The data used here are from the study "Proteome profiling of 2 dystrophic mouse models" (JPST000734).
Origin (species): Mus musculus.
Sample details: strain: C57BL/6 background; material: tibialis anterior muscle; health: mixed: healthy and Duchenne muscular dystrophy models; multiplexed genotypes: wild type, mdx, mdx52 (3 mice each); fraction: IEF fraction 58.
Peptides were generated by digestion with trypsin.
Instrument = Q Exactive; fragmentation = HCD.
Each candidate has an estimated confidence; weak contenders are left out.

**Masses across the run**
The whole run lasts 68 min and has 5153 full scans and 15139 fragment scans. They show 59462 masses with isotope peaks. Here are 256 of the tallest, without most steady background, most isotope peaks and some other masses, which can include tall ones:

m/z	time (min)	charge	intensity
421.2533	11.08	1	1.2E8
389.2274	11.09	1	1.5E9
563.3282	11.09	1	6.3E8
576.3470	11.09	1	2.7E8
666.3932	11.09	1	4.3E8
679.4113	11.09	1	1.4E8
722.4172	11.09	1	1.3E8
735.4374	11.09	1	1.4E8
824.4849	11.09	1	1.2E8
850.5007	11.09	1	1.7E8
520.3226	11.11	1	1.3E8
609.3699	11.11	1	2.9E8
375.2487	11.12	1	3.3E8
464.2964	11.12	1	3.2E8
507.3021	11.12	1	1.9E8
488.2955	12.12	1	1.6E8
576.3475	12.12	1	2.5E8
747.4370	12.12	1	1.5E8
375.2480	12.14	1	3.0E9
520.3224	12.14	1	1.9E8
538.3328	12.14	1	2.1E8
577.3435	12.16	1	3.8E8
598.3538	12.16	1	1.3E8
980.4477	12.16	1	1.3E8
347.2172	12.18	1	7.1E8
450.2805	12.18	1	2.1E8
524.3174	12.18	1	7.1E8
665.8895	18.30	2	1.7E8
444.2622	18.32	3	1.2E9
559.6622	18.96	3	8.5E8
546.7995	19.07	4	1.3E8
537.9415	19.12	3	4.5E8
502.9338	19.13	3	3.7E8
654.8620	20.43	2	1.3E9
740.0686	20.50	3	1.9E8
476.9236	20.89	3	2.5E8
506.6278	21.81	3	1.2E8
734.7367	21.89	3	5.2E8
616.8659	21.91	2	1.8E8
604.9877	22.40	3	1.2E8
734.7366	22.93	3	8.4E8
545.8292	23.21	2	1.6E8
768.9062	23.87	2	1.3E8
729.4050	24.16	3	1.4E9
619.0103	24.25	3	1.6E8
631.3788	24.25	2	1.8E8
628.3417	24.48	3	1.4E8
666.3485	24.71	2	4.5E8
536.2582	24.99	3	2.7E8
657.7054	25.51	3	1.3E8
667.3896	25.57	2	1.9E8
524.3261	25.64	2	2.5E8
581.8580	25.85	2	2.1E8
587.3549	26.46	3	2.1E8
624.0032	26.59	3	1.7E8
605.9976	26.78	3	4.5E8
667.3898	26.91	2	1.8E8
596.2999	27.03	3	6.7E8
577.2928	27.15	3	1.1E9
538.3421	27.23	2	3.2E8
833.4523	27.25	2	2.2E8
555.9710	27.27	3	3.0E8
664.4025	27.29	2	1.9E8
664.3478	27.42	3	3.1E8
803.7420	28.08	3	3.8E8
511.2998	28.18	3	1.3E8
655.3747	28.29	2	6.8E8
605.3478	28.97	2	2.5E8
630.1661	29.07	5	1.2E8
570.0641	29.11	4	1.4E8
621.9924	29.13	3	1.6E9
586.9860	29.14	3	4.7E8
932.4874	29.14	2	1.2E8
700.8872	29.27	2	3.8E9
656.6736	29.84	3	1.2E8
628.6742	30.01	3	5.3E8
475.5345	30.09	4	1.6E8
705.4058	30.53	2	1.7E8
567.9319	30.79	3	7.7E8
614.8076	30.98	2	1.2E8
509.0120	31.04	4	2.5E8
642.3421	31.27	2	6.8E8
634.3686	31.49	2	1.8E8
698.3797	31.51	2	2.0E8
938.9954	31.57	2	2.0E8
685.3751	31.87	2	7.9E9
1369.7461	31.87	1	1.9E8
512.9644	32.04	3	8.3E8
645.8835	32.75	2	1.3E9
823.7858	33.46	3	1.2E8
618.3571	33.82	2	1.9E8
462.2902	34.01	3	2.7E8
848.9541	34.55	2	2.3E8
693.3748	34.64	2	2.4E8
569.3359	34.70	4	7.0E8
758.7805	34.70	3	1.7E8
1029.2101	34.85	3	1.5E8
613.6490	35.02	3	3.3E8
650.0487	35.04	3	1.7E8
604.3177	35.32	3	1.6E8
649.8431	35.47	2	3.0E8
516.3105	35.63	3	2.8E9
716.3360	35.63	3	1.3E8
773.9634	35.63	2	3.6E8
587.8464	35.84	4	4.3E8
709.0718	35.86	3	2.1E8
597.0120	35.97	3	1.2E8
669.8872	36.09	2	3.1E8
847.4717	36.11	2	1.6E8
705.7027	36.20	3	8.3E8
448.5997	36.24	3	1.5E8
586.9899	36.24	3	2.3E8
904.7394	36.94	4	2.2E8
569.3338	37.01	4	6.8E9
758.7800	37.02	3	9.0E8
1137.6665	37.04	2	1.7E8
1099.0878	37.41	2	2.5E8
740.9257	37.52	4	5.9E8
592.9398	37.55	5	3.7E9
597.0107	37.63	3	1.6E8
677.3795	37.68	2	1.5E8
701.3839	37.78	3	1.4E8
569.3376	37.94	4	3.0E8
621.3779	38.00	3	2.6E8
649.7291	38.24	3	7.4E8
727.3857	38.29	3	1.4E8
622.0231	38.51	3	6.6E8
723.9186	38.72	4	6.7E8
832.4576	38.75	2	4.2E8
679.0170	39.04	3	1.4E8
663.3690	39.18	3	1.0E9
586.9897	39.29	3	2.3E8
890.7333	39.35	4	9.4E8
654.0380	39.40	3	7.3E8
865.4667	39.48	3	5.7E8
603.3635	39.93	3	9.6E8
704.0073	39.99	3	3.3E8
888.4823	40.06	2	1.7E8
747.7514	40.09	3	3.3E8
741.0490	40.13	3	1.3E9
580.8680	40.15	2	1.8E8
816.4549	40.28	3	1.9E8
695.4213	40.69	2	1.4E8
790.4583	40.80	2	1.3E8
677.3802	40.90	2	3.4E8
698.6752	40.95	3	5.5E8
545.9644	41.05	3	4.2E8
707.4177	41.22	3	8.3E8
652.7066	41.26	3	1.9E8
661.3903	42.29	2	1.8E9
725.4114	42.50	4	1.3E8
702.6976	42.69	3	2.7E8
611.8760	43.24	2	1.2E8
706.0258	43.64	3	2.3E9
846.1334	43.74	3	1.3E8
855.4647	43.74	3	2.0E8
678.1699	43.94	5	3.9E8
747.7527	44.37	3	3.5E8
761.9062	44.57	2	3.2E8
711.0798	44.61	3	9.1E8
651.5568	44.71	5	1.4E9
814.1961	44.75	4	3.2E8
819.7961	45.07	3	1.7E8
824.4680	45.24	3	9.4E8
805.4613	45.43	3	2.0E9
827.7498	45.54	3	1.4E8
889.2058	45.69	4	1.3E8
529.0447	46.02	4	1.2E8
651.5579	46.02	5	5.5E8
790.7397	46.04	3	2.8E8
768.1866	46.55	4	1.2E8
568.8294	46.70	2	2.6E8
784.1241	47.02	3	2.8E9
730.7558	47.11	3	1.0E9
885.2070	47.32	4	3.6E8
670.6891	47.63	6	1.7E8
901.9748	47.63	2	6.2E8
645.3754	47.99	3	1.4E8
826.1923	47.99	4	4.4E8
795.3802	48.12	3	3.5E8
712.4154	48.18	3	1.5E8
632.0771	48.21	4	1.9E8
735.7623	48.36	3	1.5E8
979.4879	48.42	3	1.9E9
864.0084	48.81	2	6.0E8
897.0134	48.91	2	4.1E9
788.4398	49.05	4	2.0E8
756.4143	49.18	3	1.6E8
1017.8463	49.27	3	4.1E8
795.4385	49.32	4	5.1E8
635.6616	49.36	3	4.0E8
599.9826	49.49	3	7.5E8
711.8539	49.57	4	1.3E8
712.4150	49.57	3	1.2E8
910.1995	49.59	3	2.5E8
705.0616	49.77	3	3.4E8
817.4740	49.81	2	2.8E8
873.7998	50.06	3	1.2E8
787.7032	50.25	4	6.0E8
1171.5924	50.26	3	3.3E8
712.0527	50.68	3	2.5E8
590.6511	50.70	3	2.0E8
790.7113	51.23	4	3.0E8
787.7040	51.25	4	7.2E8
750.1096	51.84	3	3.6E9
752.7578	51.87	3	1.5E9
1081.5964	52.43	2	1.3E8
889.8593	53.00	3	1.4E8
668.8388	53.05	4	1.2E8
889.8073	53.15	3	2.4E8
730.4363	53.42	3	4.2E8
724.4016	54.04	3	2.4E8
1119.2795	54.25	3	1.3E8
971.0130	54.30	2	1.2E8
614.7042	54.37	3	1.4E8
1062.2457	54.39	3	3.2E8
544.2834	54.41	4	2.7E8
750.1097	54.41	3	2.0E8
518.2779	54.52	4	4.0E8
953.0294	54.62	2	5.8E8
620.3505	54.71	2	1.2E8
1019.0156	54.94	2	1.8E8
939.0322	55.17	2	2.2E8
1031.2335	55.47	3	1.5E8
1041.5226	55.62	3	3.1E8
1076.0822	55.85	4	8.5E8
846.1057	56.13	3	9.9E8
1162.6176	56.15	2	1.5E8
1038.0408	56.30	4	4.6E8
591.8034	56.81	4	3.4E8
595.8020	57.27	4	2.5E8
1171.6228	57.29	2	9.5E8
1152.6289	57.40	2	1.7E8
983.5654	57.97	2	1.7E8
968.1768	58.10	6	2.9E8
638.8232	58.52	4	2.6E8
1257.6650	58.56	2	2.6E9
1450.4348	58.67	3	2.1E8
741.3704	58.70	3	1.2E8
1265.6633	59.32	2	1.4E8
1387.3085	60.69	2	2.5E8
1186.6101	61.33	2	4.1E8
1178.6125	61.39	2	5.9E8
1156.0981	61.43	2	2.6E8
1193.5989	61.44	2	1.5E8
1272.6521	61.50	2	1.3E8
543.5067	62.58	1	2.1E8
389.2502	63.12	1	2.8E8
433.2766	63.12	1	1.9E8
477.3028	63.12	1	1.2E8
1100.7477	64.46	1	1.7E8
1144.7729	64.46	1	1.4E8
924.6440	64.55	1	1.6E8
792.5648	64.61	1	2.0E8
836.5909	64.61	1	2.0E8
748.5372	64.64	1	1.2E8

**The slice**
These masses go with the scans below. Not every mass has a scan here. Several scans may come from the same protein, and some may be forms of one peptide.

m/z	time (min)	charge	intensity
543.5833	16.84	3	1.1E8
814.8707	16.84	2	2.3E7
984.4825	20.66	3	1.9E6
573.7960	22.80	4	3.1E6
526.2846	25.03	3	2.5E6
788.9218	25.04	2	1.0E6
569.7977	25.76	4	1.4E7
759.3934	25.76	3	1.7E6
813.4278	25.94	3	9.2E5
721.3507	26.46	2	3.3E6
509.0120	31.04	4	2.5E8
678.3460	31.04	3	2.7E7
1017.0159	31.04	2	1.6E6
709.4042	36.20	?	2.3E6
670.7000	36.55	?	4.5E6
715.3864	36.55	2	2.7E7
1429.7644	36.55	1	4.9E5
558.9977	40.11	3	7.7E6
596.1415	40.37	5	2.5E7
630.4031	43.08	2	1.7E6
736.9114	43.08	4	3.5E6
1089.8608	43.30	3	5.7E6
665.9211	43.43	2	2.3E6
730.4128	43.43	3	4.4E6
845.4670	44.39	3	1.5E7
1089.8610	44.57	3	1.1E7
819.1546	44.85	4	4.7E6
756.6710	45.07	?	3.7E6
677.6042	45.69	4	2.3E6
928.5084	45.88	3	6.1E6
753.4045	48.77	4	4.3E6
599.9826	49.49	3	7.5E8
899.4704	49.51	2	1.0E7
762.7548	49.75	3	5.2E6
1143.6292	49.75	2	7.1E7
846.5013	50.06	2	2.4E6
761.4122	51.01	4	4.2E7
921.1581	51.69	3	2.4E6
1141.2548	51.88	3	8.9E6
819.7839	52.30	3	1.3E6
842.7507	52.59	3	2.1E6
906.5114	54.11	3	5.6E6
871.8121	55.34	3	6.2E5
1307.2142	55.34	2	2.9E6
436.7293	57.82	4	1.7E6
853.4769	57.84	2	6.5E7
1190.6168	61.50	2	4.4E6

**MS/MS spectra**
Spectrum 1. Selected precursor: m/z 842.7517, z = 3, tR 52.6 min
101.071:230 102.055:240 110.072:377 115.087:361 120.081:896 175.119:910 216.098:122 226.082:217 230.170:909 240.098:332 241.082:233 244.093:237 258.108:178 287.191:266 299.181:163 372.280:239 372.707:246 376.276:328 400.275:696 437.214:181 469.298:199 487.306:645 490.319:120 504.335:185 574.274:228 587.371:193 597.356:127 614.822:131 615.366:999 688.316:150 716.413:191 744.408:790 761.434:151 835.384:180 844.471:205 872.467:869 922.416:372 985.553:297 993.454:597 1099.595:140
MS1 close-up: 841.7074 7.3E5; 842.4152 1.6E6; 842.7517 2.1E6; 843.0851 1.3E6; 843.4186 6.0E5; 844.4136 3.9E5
Peptide: (+229.16)-GLSQEQLNEFRASFNHFDR picked at isotope +2
Certainty: possible
Alternatives: (+229.16)-GLSQEQLN(+0.98)EFRASFNHFDR picked at isotope +1 (unlikely)
Either deamidation, or the instrument picked a heavier isotope.
Peak labels, taking the likeliest candidate: 101.071 is immonium Q | 102.055 is immonium E | 110.072 is immonium H | 120.081 is immonium F | 175.119 is y1 | 216.098 is int(SQ) | 226.082 is int(NE-H2O) | 230.170 is cleaved tag | 240.098 is int(QE-H2O) | 244.093 is int(NE) | 258.108 is int(QE) | 287.191 is b1 | 372.280 is a2 | 400.275 is b2 | 437.214 is y3 | 469.298 is b3-H2O | 487.306 is b3 | 574.274 is y4 | 587.371 is a4 | 597.356 is b4-H2O | 615.366 is b4 | 688.316 is y5 | 716.413 is a5 | 744.408 is b5 | 835.384 is y6 | 844.471 is a6 | 872.467 is b6 | 922.416 is y7 | 985.553 is b7 | 993.454 is y8 | 1099.595 is b8

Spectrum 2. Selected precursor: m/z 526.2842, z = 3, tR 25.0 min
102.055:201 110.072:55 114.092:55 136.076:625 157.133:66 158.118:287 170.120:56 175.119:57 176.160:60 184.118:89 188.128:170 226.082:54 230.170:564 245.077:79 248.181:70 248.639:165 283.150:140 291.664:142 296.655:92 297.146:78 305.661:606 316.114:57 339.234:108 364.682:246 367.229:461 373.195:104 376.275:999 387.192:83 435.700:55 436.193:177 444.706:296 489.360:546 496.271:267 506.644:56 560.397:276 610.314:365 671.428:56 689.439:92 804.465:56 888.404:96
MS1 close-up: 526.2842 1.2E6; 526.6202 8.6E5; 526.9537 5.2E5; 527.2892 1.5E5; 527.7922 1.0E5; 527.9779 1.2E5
Peptide: (+229.16)-HENYDEALK(+229.16)
Certainty: confident
Peak labels: 102.055 is immonium E | 110.072 is immonium H | 136.076 is immonium Y | 184.118 is b1++ | 230.170 is cleaved tag | 245.077 is int(DE) | 248.639 is b2++ | 296.655 is b3-H2O++ | 297.146 is b3-NH3++ | 305.661 is b3++ | 316.114 is int(DEA) | 339.234 is a1 | 367.229 is b1 | 376.275 is y1 | 387.192 is b4++ | 435.700 is b5-H2O++ | 436.193 is b5-NH3++ | 444.706 is b5++ | 489.360 is y2 | 496.271 is b2 | 560.397 is y3 | 610.314 is b3 | 671.428 is y4-H2O | 689.439 is y4 | 804.465 is y5 | 888.404 is b5

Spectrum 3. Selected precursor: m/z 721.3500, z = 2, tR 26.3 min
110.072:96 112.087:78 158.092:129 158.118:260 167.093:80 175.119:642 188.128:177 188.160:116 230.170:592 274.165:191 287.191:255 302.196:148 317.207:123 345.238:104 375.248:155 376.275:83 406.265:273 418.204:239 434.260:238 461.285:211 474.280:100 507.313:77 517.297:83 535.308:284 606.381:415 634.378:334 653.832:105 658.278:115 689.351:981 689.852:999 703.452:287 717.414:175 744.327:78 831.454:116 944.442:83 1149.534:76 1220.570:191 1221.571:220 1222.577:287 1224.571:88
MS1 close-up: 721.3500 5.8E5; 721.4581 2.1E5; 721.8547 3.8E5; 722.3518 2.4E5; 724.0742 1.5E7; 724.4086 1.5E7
Peptide: (+229.16)-GFTVM(+15.99)NENER
Certainty: confident
Peak labels: 112.087 is immonium R-NH3 | 158.092 is y1-NH3 | 175.119 is y1 | 230.170 is cleaved tag | 287.191 is b1 | 406.265 is a2 | 418.204 is y3 | 434.260 is b2 | 507.313 is a3 | 517.297 is b3-H2O | 535.308 is b3 | 606.381 is a4 | 634.378 is b4 | 689.351 is prec-CH4SO++ | 689.852 is prec-CH4SO++ isotope | 717.414 is b5-CH4SO | 744.327 is y6-CH4SO | 831.454 is b6-CH4SO | 944.442 is y8-CH4SO

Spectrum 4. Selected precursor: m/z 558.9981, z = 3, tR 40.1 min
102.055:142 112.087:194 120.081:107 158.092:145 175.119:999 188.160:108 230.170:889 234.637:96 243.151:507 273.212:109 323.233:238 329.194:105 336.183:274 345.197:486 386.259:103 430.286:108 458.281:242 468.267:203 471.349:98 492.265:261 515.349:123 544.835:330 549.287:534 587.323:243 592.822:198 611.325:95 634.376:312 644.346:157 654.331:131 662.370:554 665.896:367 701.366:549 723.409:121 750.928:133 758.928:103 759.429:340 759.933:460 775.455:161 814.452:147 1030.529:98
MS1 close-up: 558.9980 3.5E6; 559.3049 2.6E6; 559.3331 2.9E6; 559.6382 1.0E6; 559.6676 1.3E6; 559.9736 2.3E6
Peptide: (+229.16)-DLEGGISELK(+229.16)R
Certainty: confident
Peak labels: 102.055 is immonium E | 112.087 is immonium R-NH3 | 158.092 is y1-NH3 | 175.119 is y1 | 230.170 is cleaved tag | 323.233 is y3++ | 345.197 is b1 | 430.286 is a2 | 458.281 is b2 | 471.349 is int(LK(+229.16)) | 515.349 is y2-NH3 | 544.835 is y8++ | 587.323 is b3 | 644.346 is b4 | 665.896 is y10++ | 701.366 is b5 | 814.452 is b6 | 1030.529 is b8

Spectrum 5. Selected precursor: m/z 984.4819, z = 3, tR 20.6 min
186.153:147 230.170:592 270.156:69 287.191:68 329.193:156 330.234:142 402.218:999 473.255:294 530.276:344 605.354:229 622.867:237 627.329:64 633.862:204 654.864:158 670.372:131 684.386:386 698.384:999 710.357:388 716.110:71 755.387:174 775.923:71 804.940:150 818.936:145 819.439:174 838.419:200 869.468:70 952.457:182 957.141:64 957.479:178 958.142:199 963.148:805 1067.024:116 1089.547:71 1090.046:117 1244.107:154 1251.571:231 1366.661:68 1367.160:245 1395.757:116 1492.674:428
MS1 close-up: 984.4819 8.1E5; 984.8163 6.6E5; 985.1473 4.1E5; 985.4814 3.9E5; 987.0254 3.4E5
Peptide: (+229.16)-GDAGPAGPK(+229.16)GEPGSP(+15.99)GENGAP(+15.99)GQM(+15.99)GPR
Certainty: unlikely
Peak labels: 230.170 is cleaved tag | 287.191 is b1 | 329.193 is y3 | 402.218 is b2 | 473.255 is b3 | 530.276 is b4 | 605.354 is b9++ | 627.329 is b5 | 633.862 is b10++ | 698.384 is b11++ | 710.357 is y7-CH4SO | 755.387 is b7 | 818.936 is b14++ | 819.439 is b14++ isotope | 838.419 is y9-CH4SO | 952.457 is y10-CH4SO | 963.148 is prec-CH4SO+++ | 1089.547 is b20++ | 1090.046 is b20++ isotope | 1251.571 is y13-CH4SO | 1395.757 is b11 | 1492.674 is y16-CH4SO

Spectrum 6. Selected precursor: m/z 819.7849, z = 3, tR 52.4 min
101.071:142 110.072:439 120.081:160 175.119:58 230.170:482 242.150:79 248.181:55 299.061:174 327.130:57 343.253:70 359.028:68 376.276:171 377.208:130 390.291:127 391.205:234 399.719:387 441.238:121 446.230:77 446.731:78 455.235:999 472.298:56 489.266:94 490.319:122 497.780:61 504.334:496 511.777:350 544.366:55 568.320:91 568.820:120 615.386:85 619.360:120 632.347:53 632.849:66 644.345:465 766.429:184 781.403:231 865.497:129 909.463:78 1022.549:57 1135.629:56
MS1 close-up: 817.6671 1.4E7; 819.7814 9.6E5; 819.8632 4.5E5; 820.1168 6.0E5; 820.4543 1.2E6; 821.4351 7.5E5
Peptide: no peptide assigned

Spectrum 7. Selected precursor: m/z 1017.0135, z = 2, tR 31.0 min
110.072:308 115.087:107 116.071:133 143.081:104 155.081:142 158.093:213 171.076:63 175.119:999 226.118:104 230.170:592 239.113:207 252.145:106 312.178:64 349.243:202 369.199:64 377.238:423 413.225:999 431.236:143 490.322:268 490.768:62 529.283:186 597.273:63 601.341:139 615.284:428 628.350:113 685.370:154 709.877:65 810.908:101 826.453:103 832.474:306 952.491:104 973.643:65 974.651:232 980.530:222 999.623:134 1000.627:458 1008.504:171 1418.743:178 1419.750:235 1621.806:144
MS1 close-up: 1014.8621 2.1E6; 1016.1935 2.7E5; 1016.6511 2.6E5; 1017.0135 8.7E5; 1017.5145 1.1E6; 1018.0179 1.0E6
Peptide: (+229.16)-FIINDREVSDSDTHR
Certainty: confident
Peak labels: 110.072 is immonium H | 158.093 is y1-NH3 | 175.119 is y1 | 230.170 is cleaved tag | 239.113 is int(TH) | 312.178 is y2 | 349.243 is a1 | 377.238 is b1 | 413.225 is y3 | 490.322 is b2 | 597.273 is y5-H2O | 615.284 is y5 | 709.877 is b10++ | 810.908 is b12++ | 832.474 is b5 | 1008.504 is prec-NH3++ | 1418.743 is b10 | 1419.750 is b10 isotope

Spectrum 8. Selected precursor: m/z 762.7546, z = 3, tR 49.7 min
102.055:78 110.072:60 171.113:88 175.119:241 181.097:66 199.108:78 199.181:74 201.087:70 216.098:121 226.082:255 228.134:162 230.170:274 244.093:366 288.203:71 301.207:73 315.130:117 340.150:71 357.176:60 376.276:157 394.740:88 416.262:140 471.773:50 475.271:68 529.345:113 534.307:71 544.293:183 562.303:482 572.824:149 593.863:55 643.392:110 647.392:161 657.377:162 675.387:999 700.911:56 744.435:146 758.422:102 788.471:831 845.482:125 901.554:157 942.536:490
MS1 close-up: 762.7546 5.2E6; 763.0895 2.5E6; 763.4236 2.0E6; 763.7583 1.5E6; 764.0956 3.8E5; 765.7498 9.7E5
Peptide: (+229.16)-ASSSILINEAEPTTNIQIR
Certainty: confident
Peak labels: 102.055 is immonium E | 171.113 is int(PT-CO) | 175.119 is y1 | 181.097 is int(PT-H2O) | 199.108 is int(PT) | 201.087 is int(EA) | 216.098 is int(TN) | 226.082 is int(NE-H2O) | 228.134 is int(IN) | 230.170 is cleaved tag | 244.093 is int(NE) | 288.203 is y2 | 301.207 is b1 | 315.130 is int(NEA) | 357.176 is int(INE) | 416.262 is y3 | 471.773 is y8++ | 475.271 is b3 | 529.345 is y4 | 534.307 is a4 | 544.293 is b4-H2O | 562.303 is b4 | 643.392 is y5 | 647.392 is a5 | 657.377 is b5-H2O | 675.387 is b5 | 744.435 is y6 | 788.471 is b6 | 845.482 is y7 | 901.554 is b7 | 942.536 is y8

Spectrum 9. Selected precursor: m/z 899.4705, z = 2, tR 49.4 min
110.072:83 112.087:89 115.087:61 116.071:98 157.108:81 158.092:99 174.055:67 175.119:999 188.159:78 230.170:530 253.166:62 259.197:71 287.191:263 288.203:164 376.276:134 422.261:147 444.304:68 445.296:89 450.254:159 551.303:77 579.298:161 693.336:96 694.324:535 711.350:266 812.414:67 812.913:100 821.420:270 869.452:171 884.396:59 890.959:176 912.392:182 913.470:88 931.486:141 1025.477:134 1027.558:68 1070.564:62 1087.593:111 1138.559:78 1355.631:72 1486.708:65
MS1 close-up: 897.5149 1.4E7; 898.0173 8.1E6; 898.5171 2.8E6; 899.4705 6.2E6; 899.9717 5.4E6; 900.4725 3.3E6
Peptide: (+229.16)-GYEDW(+31.99)LLSEIRR
Certainty: probable
Peak labels: 112.087 is immonium R-NH3 | 157.108 is y1-H2O | 158.092 is y1-NH3 | 175.119 is y1 | 230.170 is cleaved tag | 259.197 is a1 | 287.191 is b1 | 422.261 is a2 | 444.304 is y3 | 450.254 is b2 | 551.303 is a3 | 579.298 is b3 | 694.324 is b4 | 812.414 is b11++ | 812.913 is b11++ isotope | 884.396 is a5 | 890.959 is prec-NH3++ | 912.392 is b5 | 1025.477 is b6 | 1087.593 is y8-NH3 | 1138.559 is b7

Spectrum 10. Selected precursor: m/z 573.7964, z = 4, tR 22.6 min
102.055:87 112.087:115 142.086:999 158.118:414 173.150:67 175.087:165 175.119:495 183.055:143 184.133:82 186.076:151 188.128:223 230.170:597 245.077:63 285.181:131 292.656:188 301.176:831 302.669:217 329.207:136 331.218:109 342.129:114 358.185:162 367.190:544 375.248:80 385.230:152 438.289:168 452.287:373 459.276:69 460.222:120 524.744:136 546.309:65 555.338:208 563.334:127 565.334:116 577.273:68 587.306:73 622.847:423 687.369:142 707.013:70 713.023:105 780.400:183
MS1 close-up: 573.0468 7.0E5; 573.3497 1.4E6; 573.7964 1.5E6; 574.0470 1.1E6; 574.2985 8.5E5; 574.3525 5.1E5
Peptide: (+229.16)-TQSK(+229.16)PEDEADEW(+15.99)ARR
Certainty: likely
Peak labels: 102.055 is immonium E | 112.087 is immonium R-NH3 | 175.119 is y1 | 230.170 is cleaved tag | 302.669 is y4++ | 331.218 is b1 | 342.129 is int(PED) | 358.185 is y5-H2O++ | 367.190 is y5++ | 385.230 is y3-NH3 | 452.287 is b4++ | 459.276 is b2 | 460.222 is y7++ | 524.744 is y8++ | 546.309 is b3 | 565.334 is b6++ | 587.306 is y4-NH3 | 622.847 is b7++ | 687.369 is b8++ | 780.400 is b10++

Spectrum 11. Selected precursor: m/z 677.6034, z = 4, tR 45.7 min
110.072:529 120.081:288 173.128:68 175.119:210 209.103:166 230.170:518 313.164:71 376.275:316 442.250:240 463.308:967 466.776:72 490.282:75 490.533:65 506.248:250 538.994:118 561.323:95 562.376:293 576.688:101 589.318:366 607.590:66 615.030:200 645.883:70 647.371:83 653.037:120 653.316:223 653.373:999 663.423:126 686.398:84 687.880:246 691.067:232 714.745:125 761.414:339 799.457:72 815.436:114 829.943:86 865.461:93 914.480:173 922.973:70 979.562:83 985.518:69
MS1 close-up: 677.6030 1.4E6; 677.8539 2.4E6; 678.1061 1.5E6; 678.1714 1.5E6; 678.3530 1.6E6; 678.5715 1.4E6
Peptide: (+229.16)-M(+15.99)EFPLN(+0.98)AHFSK(+229.16)DEVQNAVR
Certainty: probable
Peak labels: 110.072 is immonium H | 120.081 is immonium F | 175.119 is y1 | 230.170 is cleaved tag | 442.250 is b2-CH4SO | 506.248 is b2 | 589.318 is b3-CH4SO | 653.316 is b3 | 686.398 is y6 | 687.880 is y10++ | 761.414 is y11++ | 799.457 is b5-CH4SO | 815.436 is y7 | 829.943 is y12++ | 865.461 is y13++ | 914.480 is b6-CH4SO | 922.973 is y14++ | 985.518 is b7-CH4SO

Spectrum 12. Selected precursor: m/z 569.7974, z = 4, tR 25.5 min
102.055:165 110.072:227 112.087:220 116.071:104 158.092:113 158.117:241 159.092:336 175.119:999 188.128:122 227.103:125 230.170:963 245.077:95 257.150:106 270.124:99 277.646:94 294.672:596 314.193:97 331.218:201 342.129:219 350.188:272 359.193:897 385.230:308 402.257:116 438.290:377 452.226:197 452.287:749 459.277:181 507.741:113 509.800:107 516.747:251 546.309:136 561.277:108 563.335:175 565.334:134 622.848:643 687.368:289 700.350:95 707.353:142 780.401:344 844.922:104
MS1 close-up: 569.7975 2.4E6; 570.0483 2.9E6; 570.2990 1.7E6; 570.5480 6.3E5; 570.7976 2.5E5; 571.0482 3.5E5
Peptide: (+229.16)-TQSK(+229.16)PEDEADEWARR
Certainty: confident
Peak labels: 102.055 is immonium E | 112.087 is immonium R-NH3 | 158.092 is y1-NH3 | 159.092 is immonium W | 175.119 is y1 | 227.103 is int(PE) | 230.170 is cleaved tag | 245.077 is int(ED) | 294.672 is y4++ | 314.193 is y2-NH3 | 331.218 is b1 | 342.129 is int(PED) | 350.188 is y5-H2O++ | 359.193 is y5++ | 385.230 is y3-NH3 | 402.257 is y3 | 452.226 is y7++ | 452.287 is b4++ | 459.277 is b2 | 507.741 is y8-H2O++ | 516.747 is y8++ | 546.309 is b3 | 565.334 is b6++ | 622.848 is b7++ | 687.368 is b8++ | 700.350 is y5-NH3 | 780.401 is b10++ | 844.922 is b11++

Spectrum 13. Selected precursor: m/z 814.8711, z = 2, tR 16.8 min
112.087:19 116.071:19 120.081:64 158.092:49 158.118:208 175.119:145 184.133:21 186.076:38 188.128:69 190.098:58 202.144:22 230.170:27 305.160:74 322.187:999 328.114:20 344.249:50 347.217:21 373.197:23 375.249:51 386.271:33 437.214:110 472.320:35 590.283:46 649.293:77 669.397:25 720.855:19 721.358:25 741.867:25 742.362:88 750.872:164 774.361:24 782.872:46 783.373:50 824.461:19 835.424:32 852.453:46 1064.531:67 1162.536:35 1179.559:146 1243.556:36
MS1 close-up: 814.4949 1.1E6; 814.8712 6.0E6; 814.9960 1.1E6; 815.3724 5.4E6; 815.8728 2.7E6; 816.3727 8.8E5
Peptide: (+229.16)-RNGM(+15.99)M(+15.99)EPDDFR
Certainty: confident
Peak labels: 112.087 is immonium R-NH3 | 120.081 is immonium F | 158.092 is y1-NH3 | 175.119 is y1 | 230.170 is cleaved tag | 305.160 is y2-NH3 | 322.187 is y2 | 328.114 is int(PDD) | 386.271 is b1 | 437.214 is y3 | 472.320 is a2 | 649.293 is y5 | 782.872 is prec-CH4SO++ | 783.373 is prec-CH4SO++ isotope | 1243.556 is b9-CH4SO

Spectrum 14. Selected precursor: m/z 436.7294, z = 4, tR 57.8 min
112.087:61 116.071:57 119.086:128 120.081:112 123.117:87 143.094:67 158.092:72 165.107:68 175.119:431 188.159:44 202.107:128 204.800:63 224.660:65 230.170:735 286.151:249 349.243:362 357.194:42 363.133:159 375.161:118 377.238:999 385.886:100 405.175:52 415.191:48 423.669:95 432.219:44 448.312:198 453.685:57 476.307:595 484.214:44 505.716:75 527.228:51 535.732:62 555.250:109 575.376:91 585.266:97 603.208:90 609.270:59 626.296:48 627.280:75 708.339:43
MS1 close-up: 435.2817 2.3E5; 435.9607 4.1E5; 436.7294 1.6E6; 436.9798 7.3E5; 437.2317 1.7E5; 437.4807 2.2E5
Peptide: (+229.16)-FVVVFNPLEQER with a calcium ion in place of two protons (+37.947 Da); the site is not settled
Certainty: probable
Peak labels: 112.087 is immonium R-NH3 | 120.081 is immonium F | 158.092 is y1-NH3 | 175.119 is y1 | 230.170 is cleaved tag | 286.151 is y2-H2O | 349.243 is a1 | 377.238 is b1 | 405.175 is y6++ | 415.191 is y3-NH3 | 432.219 is y3 | 448.312 is a2 | 453.685 is y7-NH3++ | 476.307 is b2 | 535.732 is y8++ | 575.376 is b3 | 585.266 is y9++

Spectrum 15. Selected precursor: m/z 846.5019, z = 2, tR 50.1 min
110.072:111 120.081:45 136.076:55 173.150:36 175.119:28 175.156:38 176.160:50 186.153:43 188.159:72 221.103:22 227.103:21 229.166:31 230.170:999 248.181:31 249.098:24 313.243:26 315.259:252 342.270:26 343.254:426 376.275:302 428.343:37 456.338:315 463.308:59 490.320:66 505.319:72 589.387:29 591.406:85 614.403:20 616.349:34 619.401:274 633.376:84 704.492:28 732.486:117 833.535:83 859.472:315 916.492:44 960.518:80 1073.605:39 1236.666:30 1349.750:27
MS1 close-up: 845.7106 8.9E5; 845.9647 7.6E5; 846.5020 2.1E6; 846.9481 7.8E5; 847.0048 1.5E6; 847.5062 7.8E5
Peptide: (+229.16)-ILYLTPEQEK(+229.16)
Certainty: confident
Peak labels: 136.076 is immonium Y | 227.103 is int(PE) | 230.170 is cleaved tag | 315.259 is a1 | 343.254 is b1 | 376.275 is y1 | 428.343 is a2 | 456.338 is b2 | 505.319 is y2 | 591.406 is a3 | 616.349 is y3-NH3 | 619.401 is b3 | 633.376 is y3 | 704.492 is a4 | 732.486 is b4 | 833.535 is b5 | 859.472 is y5 | 960.518 is y6 | 1073.605 is y7 | 1236.666 is y8 | 1349.750 is y9

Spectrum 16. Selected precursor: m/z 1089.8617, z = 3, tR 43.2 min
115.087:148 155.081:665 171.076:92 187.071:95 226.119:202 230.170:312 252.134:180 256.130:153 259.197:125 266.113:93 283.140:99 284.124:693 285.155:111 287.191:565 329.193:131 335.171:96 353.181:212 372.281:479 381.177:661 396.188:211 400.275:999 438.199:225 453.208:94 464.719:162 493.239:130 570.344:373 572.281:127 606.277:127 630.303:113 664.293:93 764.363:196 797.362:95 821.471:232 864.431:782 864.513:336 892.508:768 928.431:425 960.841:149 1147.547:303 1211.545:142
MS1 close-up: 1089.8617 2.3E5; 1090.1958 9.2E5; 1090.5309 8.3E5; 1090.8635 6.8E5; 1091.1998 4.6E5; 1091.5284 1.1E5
Peptide: (+229.16)-GLP(+15.99)GPPGAP(+15.99)GPQGFQGPPGEPGEPGGSGPM(+15.99)GPR
Certainty: unlikely
Alternatives: (+229.16)-GLP(+15.99)GPPGAPGPQGFQGPP(+15.99)GEPGEPGGSGPM(+15.99)GPR (unlikely)
These differ only in where the modification sits.
Peak labels, taking the likeliest candidate: 155.081 is int(GP) | 171.076 is int(P(+15.99)G) | 187.071 is int(GE) | 226.119 is int(PQ) | 230.170 is cleaved tag | 252.134 is int(GPP) | 259.197 is a1 | 266.113 is int(PGE-H2O) | 283.140 is int(GPQ) | 284.124 is int(PGE) | 287.191 is b1 | 329.193 is y3 | 372.281 is a2 | 381.177 is int(PPGE) | 396.188 is int(P(+15.99)GPQ) | 400.275 is b2 | 438.199 is int(PGEPG) | 453.208 is int(P(+15.99)GPQG) | 464.719 is y10++ | 493.239 is int(P(+15.99)GPPGA) | 570.344 is b4 | 606.277 is y13++ | 630.303 is y6 | 821.471 is b7 | 864.431 is y10-CH4SO | 864.513 is a8 | 892.508 is b8 | 928.431 is y10 | 1147.547 is y13-CH4SO | 1211.545 is y13

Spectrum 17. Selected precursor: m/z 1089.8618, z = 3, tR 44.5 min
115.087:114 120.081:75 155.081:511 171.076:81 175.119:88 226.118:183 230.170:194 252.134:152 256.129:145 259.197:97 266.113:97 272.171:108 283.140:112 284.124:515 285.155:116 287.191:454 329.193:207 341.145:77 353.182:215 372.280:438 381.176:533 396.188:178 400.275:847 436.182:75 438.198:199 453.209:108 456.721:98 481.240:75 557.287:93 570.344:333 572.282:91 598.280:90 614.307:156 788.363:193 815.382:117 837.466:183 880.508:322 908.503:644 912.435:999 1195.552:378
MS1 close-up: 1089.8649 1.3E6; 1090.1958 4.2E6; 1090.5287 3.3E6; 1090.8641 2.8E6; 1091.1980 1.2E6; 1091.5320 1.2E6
Peptide: (+229.16)-GLP(+15.99)GPP(+15.99)GAP(+15.99)GPQGFQGPPGEPGEPGGSGPMGPR
Certainty: unlikely
Peak labels: 120.081 is immonium F | 155.081 is int(GP) | 171.076 is int(P(+15.99)G) | 175.119 is y1 | 226.118 is int(PQ) | 230.170 is cleaved tag | 252.134 is int(GPP) | 259.197 is a1 | 266.113 is int(PGE-H2O) | 272.171 is y2 | 283.140 is int(GPQ) | 284.124 is int(PGE) | 287.191 is b1 | 329.193 is y3 | 341.145 is int(GEPG) | 372.280 is a2 | 381.176 is int(P(+15.99)GPP(+15.99)) | 396.188 is int(P(+15.99)GPQ) | 400.275 is b2 | 438.198 is int(P(+15.99)GPP(+15.99)G) | 453.209 is int(P(+15.99)GPQG) | 456.721 is y10++ | 557.287 is y5 | 570.344 is b4 | 598.280 is y13++ | 614.307 is y6 | 788.363 is y17++ | 815.382 is y9 | 837.466 is b7 | 880.508 is a8 | 908.503 is b8 | 912.435 is y10 | 1195.552 is y13

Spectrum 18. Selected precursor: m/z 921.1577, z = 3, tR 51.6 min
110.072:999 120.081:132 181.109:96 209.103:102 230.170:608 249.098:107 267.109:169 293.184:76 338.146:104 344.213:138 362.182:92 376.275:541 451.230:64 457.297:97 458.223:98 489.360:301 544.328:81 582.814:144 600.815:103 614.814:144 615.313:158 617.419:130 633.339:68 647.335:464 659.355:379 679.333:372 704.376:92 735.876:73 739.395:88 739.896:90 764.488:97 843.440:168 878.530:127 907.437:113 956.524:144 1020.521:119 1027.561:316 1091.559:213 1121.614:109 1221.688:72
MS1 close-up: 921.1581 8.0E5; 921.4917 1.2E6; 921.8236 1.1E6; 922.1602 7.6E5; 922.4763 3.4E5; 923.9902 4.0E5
Peptide: (+229.16)-NLSDM(+15.99)TLAHEIAVNENFQLK(+229.16)
Certainty: confident
Peak labels: 110.072 is immonium H | 120.081 is immonium F | 181.109 is int(AH-CO) | 209.103 is int(AH) | 230.170 is cleaved tag | 249.098 is int(HE-H2O) | 267.109 is int(HE) | 338.146 is int(AHE) | 344.213 is b1 | 376.275 is y1 | 451.230 is int(LAHE) | 457.297 is b2 | 489.360 is y2 | 544.328 is b3 | 614.814 is b9++ | 615.313 is b9++ isotope | 617.419 is y3 | 659.355 is b4 | 679.333 is b10++ | 735.876 is b11++ | 764.488 is y4 | 843.440 is b6-CH4SO | 878.530 is y5 | 907.437 is b6 | 956.524 is b7-CH4SO | 1020.521 is b7 | 1027.561 is b8-CH4SO | 1091.559 is b8 | 1121.614 is y7

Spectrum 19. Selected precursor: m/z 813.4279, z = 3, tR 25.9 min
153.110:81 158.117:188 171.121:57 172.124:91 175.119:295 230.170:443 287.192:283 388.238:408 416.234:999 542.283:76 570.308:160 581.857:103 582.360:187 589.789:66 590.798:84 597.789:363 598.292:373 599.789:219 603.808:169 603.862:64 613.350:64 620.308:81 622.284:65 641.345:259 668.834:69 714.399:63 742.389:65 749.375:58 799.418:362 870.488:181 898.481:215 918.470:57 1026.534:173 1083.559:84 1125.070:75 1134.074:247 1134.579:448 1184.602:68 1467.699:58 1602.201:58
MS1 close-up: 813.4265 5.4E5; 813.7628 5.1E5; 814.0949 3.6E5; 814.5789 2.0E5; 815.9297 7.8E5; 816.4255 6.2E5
Peptide: (+229.16)-GEPGATGVQGPP(+15.99)GP(+15.99)AGEEGK(+229.16)R
Certainty: unlikely
Alternatives: (+229.16)-GEPGATGVQGP(+15.99)P(+15.99)GPAGEEGK(+229.16)R (unlikely)
These differ only in where the modification sits.
Peak labels, taking the likeliest candidate: 175.119 is y1 | 230.170 is cleaved tag | 287.192 is b1 | 388.238 is a2 | 416.234 is b2 | 570.308 is b4 | 613.350 is a5 | 641.345 is b5 | 714.399 is a6 | 742.389 is b6 | 799.418 is b7 | 870.488 is a8 | 898.481 is b8 | 1026.534 is b9 | 1083.559 is b10

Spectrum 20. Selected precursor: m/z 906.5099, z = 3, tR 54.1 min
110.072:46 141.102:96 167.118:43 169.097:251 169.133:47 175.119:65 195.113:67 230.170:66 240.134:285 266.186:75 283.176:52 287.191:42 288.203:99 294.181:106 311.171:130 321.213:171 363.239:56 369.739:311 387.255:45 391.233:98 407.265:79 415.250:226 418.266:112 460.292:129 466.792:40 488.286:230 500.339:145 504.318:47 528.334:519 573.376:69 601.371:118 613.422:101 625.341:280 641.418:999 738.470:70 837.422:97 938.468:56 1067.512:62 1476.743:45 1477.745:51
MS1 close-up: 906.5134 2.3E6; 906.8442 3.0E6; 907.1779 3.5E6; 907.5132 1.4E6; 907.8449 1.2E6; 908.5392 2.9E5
Peptide: (+229.16)-GQLLPPPPVLPAAAVETPDHAELR
Certainty: confident
Peak labels: 110.072 is immonium H | 141.102 is int(PA-CO) | 167.118 is int(PP-CO) | 169.097 is int(PA) | 175.119 is y1 | 195.113 is int(PP) | 230.170 is cleaved tag | 240.134 is int(PAA) | 287.191 is b1 | 288.203 is y2 | 294.181 is int(PPV) | 311.171 is int(PAAA) | 387.255 is a2 | 391.233 is int(PPPV) | 407.265 is int(PPVL) | 415.250 is b2 | 488.286 is y4 | 500.339 is a3 | 504.318 is int(PPPVL) | 528.334 is b3 | 601.371 is int(PPPPVL) | 613.422 is a4 | 625.341 is y5 | 641.418 is b4 | 738.470 is b5 | 837.422 is y7 | 938.468 is y8 | 1067.512 is y9 | 1476.743 is y14 | 1477.745 is y14 isotope

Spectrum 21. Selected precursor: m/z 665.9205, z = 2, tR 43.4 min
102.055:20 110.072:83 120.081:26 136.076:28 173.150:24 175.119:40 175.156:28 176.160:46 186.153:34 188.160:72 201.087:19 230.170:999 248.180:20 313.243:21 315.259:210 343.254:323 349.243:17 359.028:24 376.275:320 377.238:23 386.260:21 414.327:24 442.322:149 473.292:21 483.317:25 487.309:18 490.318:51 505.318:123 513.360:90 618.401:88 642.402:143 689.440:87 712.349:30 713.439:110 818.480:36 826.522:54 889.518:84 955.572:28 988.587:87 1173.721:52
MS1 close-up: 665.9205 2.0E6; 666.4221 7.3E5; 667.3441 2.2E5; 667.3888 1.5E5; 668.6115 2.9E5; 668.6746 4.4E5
Peptide: (+229.16)-IVAEAIEK(+229.16)
Certainty: confident
Peak labels: 102.055 is immonium E | 201.087 is int(AE) | 230.170 is cleaved tag | 315.259 is a1 | 343.254 is b1 | 376.275 is y1 | 414.327 is a2 | 442.322 is b2 | 487.309 is y2-H2O | 505.318 is y2 | 513.360 is b3 | 618.401 is y3 | 642.402 is b4 | 689.440 is y4 | 713.439 is b5 | 818.480 is y5 | 826.522 is b6 | 889.518 is y6 | 955.572 is b7 | 988.587 is y7

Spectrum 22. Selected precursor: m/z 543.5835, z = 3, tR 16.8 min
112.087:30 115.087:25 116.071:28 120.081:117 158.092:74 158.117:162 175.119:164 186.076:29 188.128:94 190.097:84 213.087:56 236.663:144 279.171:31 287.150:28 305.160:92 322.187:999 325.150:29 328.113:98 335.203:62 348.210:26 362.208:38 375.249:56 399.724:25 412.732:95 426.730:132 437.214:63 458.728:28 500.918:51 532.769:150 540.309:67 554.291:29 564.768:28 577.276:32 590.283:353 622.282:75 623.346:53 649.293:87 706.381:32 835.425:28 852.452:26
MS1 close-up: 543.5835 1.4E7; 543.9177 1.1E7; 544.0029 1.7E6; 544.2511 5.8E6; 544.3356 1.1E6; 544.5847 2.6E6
Same neutral mass as scan 13, in a different charge state and at about the same time. Recurring here: that scan's y1, y2, y3 and y5.
Peptide: (+229.16)-RNGM(+15.99)M(+15.99)EPDDFR
Certainty: confident
Peak labels: 112.087 is immonium R-NH3 | 120.081 is immonium F | 158.092 is y1-NH3 | 175.119 is y1 | 213.087 is int(PD) | 279.171 is b3++ | 305.160 is y2-NH3 | 322.187 is y2 | 325.150 is y5++ | 328.113 is int(PDD) | 437.214 is y3 | 540.309 is b3-NH3 | 649.293 is y5

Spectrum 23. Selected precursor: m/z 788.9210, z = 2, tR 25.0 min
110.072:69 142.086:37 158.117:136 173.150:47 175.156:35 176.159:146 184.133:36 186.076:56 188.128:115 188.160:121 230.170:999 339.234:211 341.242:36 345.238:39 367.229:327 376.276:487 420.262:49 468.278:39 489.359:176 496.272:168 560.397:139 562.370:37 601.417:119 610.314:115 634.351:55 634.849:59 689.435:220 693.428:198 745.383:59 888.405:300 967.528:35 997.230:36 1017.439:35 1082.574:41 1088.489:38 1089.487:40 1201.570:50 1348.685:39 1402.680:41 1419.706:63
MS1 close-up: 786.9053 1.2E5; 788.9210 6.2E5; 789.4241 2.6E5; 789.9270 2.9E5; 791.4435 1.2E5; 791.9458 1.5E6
Same neutral mass as scan 2, at another charge and at about the same time. Shared peaks include scan 2's b1, b2, b3, b5, y1, y2, y3 and y4.
Peptide: (+229.16)-HENYDEALK(+229.16)
Certainty: confident
Peak labels: 110.072 is immonium H | 230.170 is cleaved tag | 339.234 is a1 | 367.229 is b1 | 376.276 is y1 | 468.278 is a2 | 489.359 is y2 | 496.272 is b2 | 560.397 is y3 | 610.314 is b3 | 689.435 is y4 | 888.405 is b5 | 967.528 is y6 | 1017.439 is b6 | 1088.489 is b7 | 1089.487 is b7 isotope | 1201.570 is b8

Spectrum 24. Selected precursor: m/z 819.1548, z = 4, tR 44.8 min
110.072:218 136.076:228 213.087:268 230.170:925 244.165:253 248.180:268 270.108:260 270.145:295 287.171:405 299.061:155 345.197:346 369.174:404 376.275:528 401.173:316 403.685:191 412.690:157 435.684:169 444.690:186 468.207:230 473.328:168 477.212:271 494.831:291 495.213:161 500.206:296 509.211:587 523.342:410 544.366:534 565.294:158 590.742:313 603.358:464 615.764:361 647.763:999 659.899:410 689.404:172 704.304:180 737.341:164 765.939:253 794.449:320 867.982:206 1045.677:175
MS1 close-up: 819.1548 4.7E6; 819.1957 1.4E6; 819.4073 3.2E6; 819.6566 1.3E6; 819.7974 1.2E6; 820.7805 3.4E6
Peptide: (+229.16)-DM(+15.99)HGDSEYNIMFGPDIC(+57.02)GPGTK(+229.16)K(+229.16) picked at isotope +1
Certainty: probable
Alternatives: (+229.16)-DMH(+15.99)GDSEYNIMFGPDIC(+57.02)GPGTK(+229.16)K(+229.16) picked at isotope +1 (unlikely)
These differ only in where the modification sits.
Peak labels, taking the likeliest candidate: 110.072 is immonium H | 136.076 is immonium Y | 213.087 is int(PD) | 230.170 is cleaved tag | 270.108 is int(GPD) | 345.197 is b1 | 376.275 is y1 | 401.173 is b5++ | 435.684 is b6-H2O++ | 444.690 is b6++ | 494.831 is y5++ | 500.206 is b7-H2O++ | 509.211 is b7++ | 523.342 is y6++ | 565.294 is b3-CH4SO | 590.742 is b8++ | 603.358 is y7++ | 647.763 is b9++ | 659.899 is y8++ | 704.304 is b10++ | 737.341 is b5-CH4SO | 765.939 is y10++ | 794.449 is y11++ | 867.982 is y12++ | 1045.677 is y6

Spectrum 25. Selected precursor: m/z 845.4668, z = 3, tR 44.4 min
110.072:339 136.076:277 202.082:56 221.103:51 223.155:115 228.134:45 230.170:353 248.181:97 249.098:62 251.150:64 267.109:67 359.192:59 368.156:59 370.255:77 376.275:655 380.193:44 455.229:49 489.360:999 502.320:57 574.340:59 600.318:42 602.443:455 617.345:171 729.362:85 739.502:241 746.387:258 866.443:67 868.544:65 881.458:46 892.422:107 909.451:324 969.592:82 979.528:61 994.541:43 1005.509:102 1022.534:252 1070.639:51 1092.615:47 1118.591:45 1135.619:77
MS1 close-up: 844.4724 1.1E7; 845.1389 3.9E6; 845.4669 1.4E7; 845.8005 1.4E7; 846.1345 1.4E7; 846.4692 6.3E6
Peptide: unknown

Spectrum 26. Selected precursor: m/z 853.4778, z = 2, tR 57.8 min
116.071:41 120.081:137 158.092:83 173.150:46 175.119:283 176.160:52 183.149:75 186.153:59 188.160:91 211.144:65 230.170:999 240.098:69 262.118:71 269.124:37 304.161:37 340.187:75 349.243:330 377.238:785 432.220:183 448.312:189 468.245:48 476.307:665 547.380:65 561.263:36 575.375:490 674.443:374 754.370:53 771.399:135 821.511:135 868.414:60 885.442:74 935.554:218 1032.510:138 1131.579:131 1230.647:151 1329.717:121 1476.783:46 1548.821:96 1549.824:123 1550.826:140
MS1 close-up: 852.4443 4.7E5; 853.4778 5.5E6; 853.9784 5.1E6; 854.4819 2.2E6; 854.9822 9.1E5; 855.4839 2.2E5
Compared with scan 14, the neutral mass is about 37.95 Da lighter. Shared peaks include that scan's b1, b2, b3, y1 and y3.
Peptide: (+229.16)-FVVVFNPLEQER
Certainty: confident
Peak labels: 120.081 is immonium F | 158.092 is y1-NH3 | 175.119 is y1 | 183.149 is int(PL-CO) | 211.144 is int(PL) | 230.170 is cleaved tag | 262.118 is int(FN) | 304.161 is y2 | 340.187 is int(PLE) | 349.243 is a1 | 377.238 is b1 | 432.220 is y3 | 448.312 is a2 | 468.245 is int(PLEQ) | 476.307 is b2 | 547.380 is a3 | 561.263 is y4 | 575.375 is b3 | 674.443 is b4 | 754.370 is y6-NH3 | 771.399 is y6 | 821.511 is b5 | 868.414 is y7-NH3 | 885.442 is y7 | 935.554 is b6 | 1032.510 is y8 | 1131.579 is y9 | 1230.647 is y10 | 1329.717 is y11

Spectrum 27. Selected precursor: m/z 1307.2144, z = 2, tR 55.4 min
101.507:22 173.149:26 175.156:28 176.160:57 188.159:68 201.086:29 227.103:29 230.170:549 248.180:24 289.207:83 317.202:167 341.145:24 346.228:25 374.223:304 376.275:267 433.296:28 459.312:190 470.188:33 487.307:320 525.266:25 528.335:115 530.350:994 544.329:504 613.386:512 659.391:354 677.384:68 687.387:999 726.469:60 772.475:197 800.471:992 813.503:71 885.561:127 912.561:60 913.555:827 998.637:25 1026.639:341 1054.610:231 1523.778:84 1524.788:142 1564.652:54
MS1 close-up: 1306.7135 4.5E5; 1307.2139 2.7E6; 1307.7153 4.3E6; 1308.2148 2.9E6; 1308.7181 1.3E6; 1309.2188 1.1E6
Peptide: (+229.16)-SGLGE(+14.02)LILPENEPGSSIM(+15.99)PGK(+229.16)
Certainty: probable
Peak labels: 201.086 is int(GE(+14.02)) | 227.103 is int(PE) | 230.170 is cleaved tag | 289.207 is a1 | 317.202 is b1 | 341.145 is int(PEN) | 346.228 is a2 | 374.223 is b2 | 376.275 is y1 | 433.296 is y2 | 459.312 is a3 | 470.188 is int(PENE) | 487.307 is b3 | 530.350 is y3 | 544.329 is b4 | 613.386 is y4-CH4SO | 659.391 is a5 | 677.384 is y4 | 687.387 is b5 | 726.469 is y5-CH4SO | 772.475 is a6 | 800.471 is b6 | 813.503 is y6-CH4SO | 885.561 is a7 | 913.555 is b7 | 1026.639 is b8 | 1054.610 is y9-CH4SO

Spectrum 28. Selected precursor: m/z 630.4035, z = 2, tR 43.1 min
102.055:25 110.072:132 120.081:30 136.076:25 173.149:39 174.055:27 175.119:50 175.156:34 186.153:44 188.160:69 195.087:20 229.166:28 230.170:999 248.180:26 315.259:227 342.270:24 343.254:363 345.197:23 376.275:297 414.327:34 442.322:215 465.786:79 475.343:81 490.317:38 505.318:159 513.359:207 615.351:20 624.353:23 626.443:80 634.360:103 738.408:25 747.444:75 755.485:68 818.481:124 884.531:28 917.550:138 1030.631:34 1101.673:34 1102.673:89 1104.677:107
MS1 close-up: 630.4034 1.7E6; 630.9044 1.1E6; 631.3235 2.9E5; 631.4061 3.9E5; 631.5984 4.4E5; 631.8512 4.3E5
Peptide: (+229.16)-IVALEEK(+229.16)
Certainty: probable
Alternatives: (+229.16)-LVAIEEK(+229.16) (unlikely)
These differ only by I and L, which have the same mass.
Peak labels, taking the likeliest candidate: 102.055 is immonium E | 230.170 is cleaved tag | 315.259 is a1 | 343.254 is b1 | 376.275 is y1 | 414.327 is a2 | 442.322 is b2 | 505.318 is y2 | 513.359 is b3 | 626.443 is b4 | 634.360 is y3 | 747.444 is y4 | 755.485 is b5 | 818.481 is y5 | 884.531 is b6 | 917.550 is y6

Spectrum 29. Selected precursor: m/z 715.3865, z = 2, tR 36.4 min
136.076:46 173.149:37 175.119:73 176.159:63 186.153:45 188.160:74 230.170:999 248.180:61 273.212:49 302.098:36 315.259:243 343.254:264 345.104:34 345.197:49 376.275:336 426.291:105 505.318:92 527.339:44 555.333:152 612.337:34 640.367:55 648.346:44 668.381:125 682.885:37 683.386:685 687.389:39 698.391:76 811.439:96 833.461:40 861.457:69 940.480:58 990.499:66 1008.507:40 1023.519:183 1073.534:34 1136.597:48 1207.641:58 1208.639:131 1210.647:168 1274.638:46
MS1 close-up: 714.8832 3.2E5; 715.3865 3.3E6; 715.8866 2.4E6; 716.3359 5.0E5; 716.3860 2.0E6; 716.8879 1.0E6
Peptide: (+229.16)-LM(+15.99)EE(+14.02)YEK(+229.16)
Certainty: probable
Peak labels: 136.076 is immonium Y | 230.170 is cleaved tag | 315.259 is a1 | 343.254 is b1 | 376.275 is y1 | 426.291 is b2-CH4SO | 505.318 is y2 | 555.333 is b3-CH4SO | 668.381 is y3 | 683.386 is prec-CH4SO++ | 698.391 is b4-CH4SO | 811.439 is y4 | 861.457 is b5-CH4SO | 940.480 is y5 | 990.499 is b6-CH4SO | 1023.519 is y6-CH4SO

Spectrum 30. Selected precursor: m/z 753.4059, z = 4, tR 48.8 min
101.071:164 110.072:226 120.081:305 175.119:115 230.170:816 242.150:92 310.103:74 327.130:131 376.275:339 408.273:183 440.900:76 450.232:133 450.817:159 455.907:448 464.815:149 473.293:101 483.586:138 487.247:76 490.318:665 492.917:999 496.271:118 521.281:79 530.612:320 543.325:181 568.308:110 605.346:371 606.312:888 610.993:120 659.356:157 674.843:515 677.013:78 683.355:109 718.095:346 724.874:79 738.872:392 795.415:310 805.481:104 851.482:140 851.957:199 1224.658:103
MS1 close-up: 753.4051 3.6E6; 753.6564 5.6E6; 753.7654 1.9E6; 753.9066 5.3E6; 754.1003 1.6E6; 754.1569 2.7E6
Peptide: (+229.16)-SNIDRLEGD(-18.01)HQLLQESLVFDNK(+229.16)
Certainty: likely
Alternatives: (+229.16)-SNIDRLE(-18.01)GDHQLLQESLVFDNK(+229.16) (unlikely)
These differ only in where the modification sits.
Peak labels, taking the likeliest candidate: 101.071 is immonium Q | 110.072 is immonium H | 120.081 is immonium F | 230.170 is cleaved tag | 242.150 is int(QL) | 376.275 is y1 | 450.232 is b10+++ | 473.293 is y2-NH3 | 490.318 is y2 | 492.917 is b11+++ | 530.612 is b12+++ | 568.308 is b13+++ | 605.346 is y3 | 606.312 is b9++ | 610.993 is b14+++ | 659.356 is b4 | 674.843 is b10++ | 738.872 is b11++ | 795.415 is b12++ | 851.482 is y5 | 851.957 is b13++

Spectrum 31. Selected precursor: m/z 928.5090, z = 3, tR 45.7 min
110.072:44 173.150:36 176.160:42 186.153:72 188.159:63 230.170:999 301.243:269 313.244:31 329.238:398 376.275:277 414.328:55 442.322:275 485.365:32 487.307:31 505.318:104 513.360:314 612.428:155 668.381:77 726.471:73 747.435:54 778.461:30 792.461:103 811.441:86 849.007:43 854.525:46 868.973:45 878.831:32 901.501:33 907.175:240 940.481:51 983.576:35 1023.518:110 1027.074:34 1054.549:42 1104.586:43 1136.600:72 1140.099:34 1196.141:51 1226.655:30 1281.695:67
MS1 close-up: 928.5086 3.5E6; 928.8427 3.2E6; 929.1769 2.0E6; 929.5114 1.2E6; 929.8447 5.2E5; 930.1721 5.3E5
Relative to scan 29, the neutral mass is about 1353.75 Da heavier. Recurring here: scan 29's y1, y2, y3, y4 and y5.
Peptide: (+229.16)-VLAVNQENEK(+229.16)LM(+15.99)EE(+14.02)YEK(+229.16)
Certainty: probable
Peak labels: 230.170 is cleaved tag | 301.243 is a1 | 329.238 is b1 | 376.275 is y1 | 414.328 is a2 | 442.322 is b2 | 485.365 is a3 | 487.307 is y2-H2O | 505.318 is y2 | 513.360 is b3 | 612.428 is b4 | 668.381 is y3 | 726.471 is b5 | 792.461 is b10++ | 811.441 is y4 | 849.007 is b11++ | 854.525 is b6 | 907.175 is prec-CH4SO+++ | 940.481 is y5 | 983.576 is b7 | 1023.518 is y6-CH4SO | 1136.600 is y7-CH4SO | 1140.099 is b15++ | 1226.655 is b9

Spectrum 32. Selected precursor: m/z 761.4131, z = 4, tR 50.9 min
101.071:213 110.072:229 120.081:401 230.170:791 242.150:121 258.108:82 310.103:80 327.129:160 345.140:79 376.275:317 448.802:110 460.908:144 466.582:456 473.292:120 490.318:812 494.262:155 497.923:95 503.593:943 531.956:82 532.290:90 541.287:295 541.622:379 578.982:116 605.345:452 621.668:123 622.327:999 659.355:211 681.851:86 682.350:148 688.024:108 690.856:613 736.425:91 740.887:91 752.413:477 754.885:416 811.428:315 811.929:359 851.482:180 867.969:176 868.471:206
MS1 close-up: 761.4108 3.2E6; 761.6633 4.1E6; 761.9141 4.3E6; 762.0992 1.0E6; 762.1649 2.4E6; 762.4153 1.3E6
Peptide: (+229.16)-SNIDRLE(+14.02)GDHQLLQESLVFDNK(+229.16)
Certainty: likely
Alternatives: (+229.16)-SNIDRLEGD(+14.02)HQLLQESLVFDNK(+229.16) (unlikely); (+229.16)-SNIDR(+14.02)LEGDHQLLQESLVFDNK(+229.16) (unlikely)
These differ only in where the modification sits.
Peak labels, taking the likeliest candidate: 101.071 is immonium Q | 110.072 is immonium H | 120.081 is immonium F | 230.170 is cleaved tag | 242.150 is int(QL) | 258.108 is int(QE) | 327.129 is int(QES-H2O) | 345.140 is int(QES) | 376.275 is y1 | 460.908 is b10+++ | 473.292 is y2-NH3 | 490.318 is y2 | 503.593 is b11+++ | 541.287 is b12+++ | 541.622 is b12+++ isotope | 578.982 is b13+++ | 605.345 is y3 | 621.668 is b14+++ | 622.327 is b9++ | 659.355 is b4 | 681.851 is b10-H2O++ | 682.350 is b10-NH3++ | 690.856 is b10++ | 752.413 is y4 | 754.885 is b11++ | 811.428 is b12++ | 811.929 is b12++ isotope | 851.482 is y5 | 867.969 is b13++ | 868.471 is b13++ isotope

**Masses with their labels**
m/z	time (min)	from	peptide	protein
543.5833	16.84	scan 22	(+229.16)-RNGM(+15.99)M(+15.99)EPDDFR	Actn3
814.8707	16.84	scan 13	(+229.16)-RNGM(+15.99)M(+15.99)EPDDFR	Actn3
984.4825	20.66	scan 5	(+229.16)-GDAGPAGPK(+229.16)GEPGSP(+15.99)GENGAP(+15.99)GQM(+15.99)GPR (only a guess)	Col1a1, if the peptide is right
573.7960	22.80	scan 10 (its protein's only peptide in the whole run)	(+229.16)-TQSK(+229.16)PEDEADEW(+15.99)ARR (uncertain)	Ldb3, if the peptide is right (rests on one peptide)
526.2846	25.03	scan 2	(+229.16)-HENYDEALK(+229.16)	Xab2
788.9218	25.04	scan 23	(+229.16)-HENYDEALK(+229.16)	Xab2
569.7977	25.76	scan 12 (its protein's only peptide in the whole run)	(+229.16)-TQSK(+229.16)PEDEADEWARR	Ldb3 (rests on one peptide)
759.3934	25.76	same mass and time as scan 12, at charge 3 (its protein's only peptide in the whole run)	(+229.16)-TQSK(+229.16)PEDEADEWARR	Ldb3 (rests on one peptide)
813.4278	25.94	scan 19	(+229.16)-GEPGATGVQGPP(+15.99)GP(+15.99)AGEEGK(+229.16)R (only a guess)	Col1a1, if the peptide is right
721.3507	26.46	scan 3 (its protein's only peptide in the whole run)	(+229.16)-GFTVM(+15.99)NENER	Pcyt1a (rests on one peptide)
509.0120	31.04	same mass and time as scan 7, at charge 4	(+229.16)-FIINDREVSDSDTHR	Myom2
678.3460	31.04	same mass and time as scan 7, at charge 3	(+229.16)-FIINDREVSDSDTHR	Myom2
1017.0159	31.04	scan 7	(+229.16)-FIINDREVSDSDTHR	Myom2
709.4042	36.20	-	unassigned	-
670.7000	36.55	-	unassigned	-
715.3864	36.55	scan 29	(+229.16)-LM(+15.99)EE(+14.02)YEK(+229.16)	Actn3
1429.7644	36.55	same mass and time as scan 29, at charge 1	(+229.16)-LM(+15.99)EE(+14.02)YEK(+229.16)	Actn3
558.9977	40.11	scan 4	(+229.16)-DLEGGISELK(+229.16)R	Syne1
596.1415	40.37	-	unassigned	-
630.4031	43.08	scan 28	(+229.16)-IVALEEK(+229.16)	Syne1 (or a close relative)
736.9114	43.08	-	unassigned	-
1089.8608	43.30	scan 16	(+229.16)-GLP(+15.99)GPPGAP(+15.99)GPQGFQGPPGEPGEPGGSGPM(+15.99)GPR (only a guess)	Col1a1, if the peptide is right
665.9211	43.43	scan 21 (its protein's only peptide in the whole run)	(+229.16)-IVAEAIEK(+229.16)	Akap11 (rests on one peptide)
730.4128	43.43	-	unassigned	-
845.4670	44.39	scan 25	unassigned	-
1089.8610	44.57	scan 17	(+229.16)-GLP(+15.99)GPP(+15.99)GAP(+15.99)GPQGFQGPPGEPGEPGGSGPMGPR (only a guess)	Col1a1, if the peptide is right
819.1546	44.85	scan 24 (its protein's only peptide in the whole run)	(+229.16)-DM(+15.99)HGDSEYNIMFGPDIC(+57.02)GPGTK(+229.16)K(+229.16) picked at isotope +1 (site uncertain)	Calr (rests on one peptide)
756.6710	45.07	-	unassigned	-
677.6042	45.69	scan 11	(+229.16)-M(+15.99)EFPLN(+0.98)AHFSK(+229.16)DEVQNAVR	Col6a3
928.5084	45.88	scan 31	(+229.16)-VLAVNQENEK(+229.16)LM(+15.99)EE(+14.02)YEK(+229.16)	Actn3
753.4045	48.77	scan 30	(+229.16)-SNIDRLEGD(-18.01)HQLLQESLVFDNK(+229.16) (site uncertain)	Actn3
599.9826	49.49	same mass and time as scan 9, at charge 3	(+229.16)-GYEDW(+31.99)LLSEIRR	Actn3
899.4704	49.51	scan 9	(+229.16)-GYEDW(+31.99)LLSEIRR	Actn3
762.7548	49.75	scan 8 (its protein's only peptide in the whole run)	(+229.16)-ASSSILINEAEPTTNIQIR	Nsfl1c (rests on one peptide)
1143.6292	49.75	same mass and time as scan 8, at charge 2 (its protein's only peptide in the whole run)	(+229.16)-ASSSILINEAEPTTNIQIR	Nsfl1c (rests on one peptide)
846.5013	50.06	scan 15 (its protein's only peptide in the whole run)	(+229.16)-ILYLTPEQEK(+229.16)	Etf1 (rests on one peptide)
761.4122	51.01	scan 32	(+229.16)-SNIDRLE(+14.02)GDHQLLQESLVFDNK(+229.16) (site uncertain)	Actn3
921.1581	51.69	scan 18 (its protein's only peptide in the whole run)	(+229.16)-NLSDM(+15.99)TLAHEIAVNENFQLK(+229.16)	Tcp11l2 (rests on one peptide)
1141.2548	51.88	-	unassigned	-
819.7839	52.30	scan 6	unassigned	-
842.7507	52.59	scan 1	(+229.16)-GLSQEQLNEFRASFNHFDR picked at isotope +2 (uncertain)	Actn3
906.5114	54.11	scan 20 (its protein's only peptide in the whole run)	(+229.16)-GQLLPPPPVLPAAAVETPDHAELR	Mdga1 (rests on one peptide)
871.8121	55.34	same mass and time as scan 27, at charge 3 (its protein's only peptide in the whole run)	(+229.16)-SGLGE(+14.02)LILPENEPGSSIM(+15.99)PGK(+229.16)	Fh (rests on one peptide)
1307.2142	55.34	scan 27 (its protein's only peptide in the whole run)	(+229.16)-SGLGE(+14.02)LILPENEPGSSIM(+15.99)PGK(+229.16)	Fh (rests on one peptide)
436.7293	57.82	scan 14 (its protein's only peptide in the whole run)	(+229.16)-FVVVFNPLEQER, carrying a calcium ion in place of two protons (+37.947 Da) at an undetermined site	Man2a2 (rests on one peptide)
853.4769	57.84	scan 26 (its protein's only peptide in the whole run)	(+229.16)-FVVVFNPLEQER	Man2a2 (rests on one peptide)
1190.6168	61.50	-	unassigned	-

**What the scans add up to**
- Scans 1, 9, 13, 22, 29, 30, 31 and 32: 6 peptides of Alpha-actinin-3 (Actn3, O88990). These scans cover residues 278-294, 390-401, 696-717, 755-773 and 775-785 of its 900 residues.
- Scans 4 and 28: 2 peptides of Nesprin-1 (Syne1, Q6ZWR6). These scans cover residues 5157-5163 and 6538-6548 of its 8799 residues. 1 of the peptides could also come from a close relative.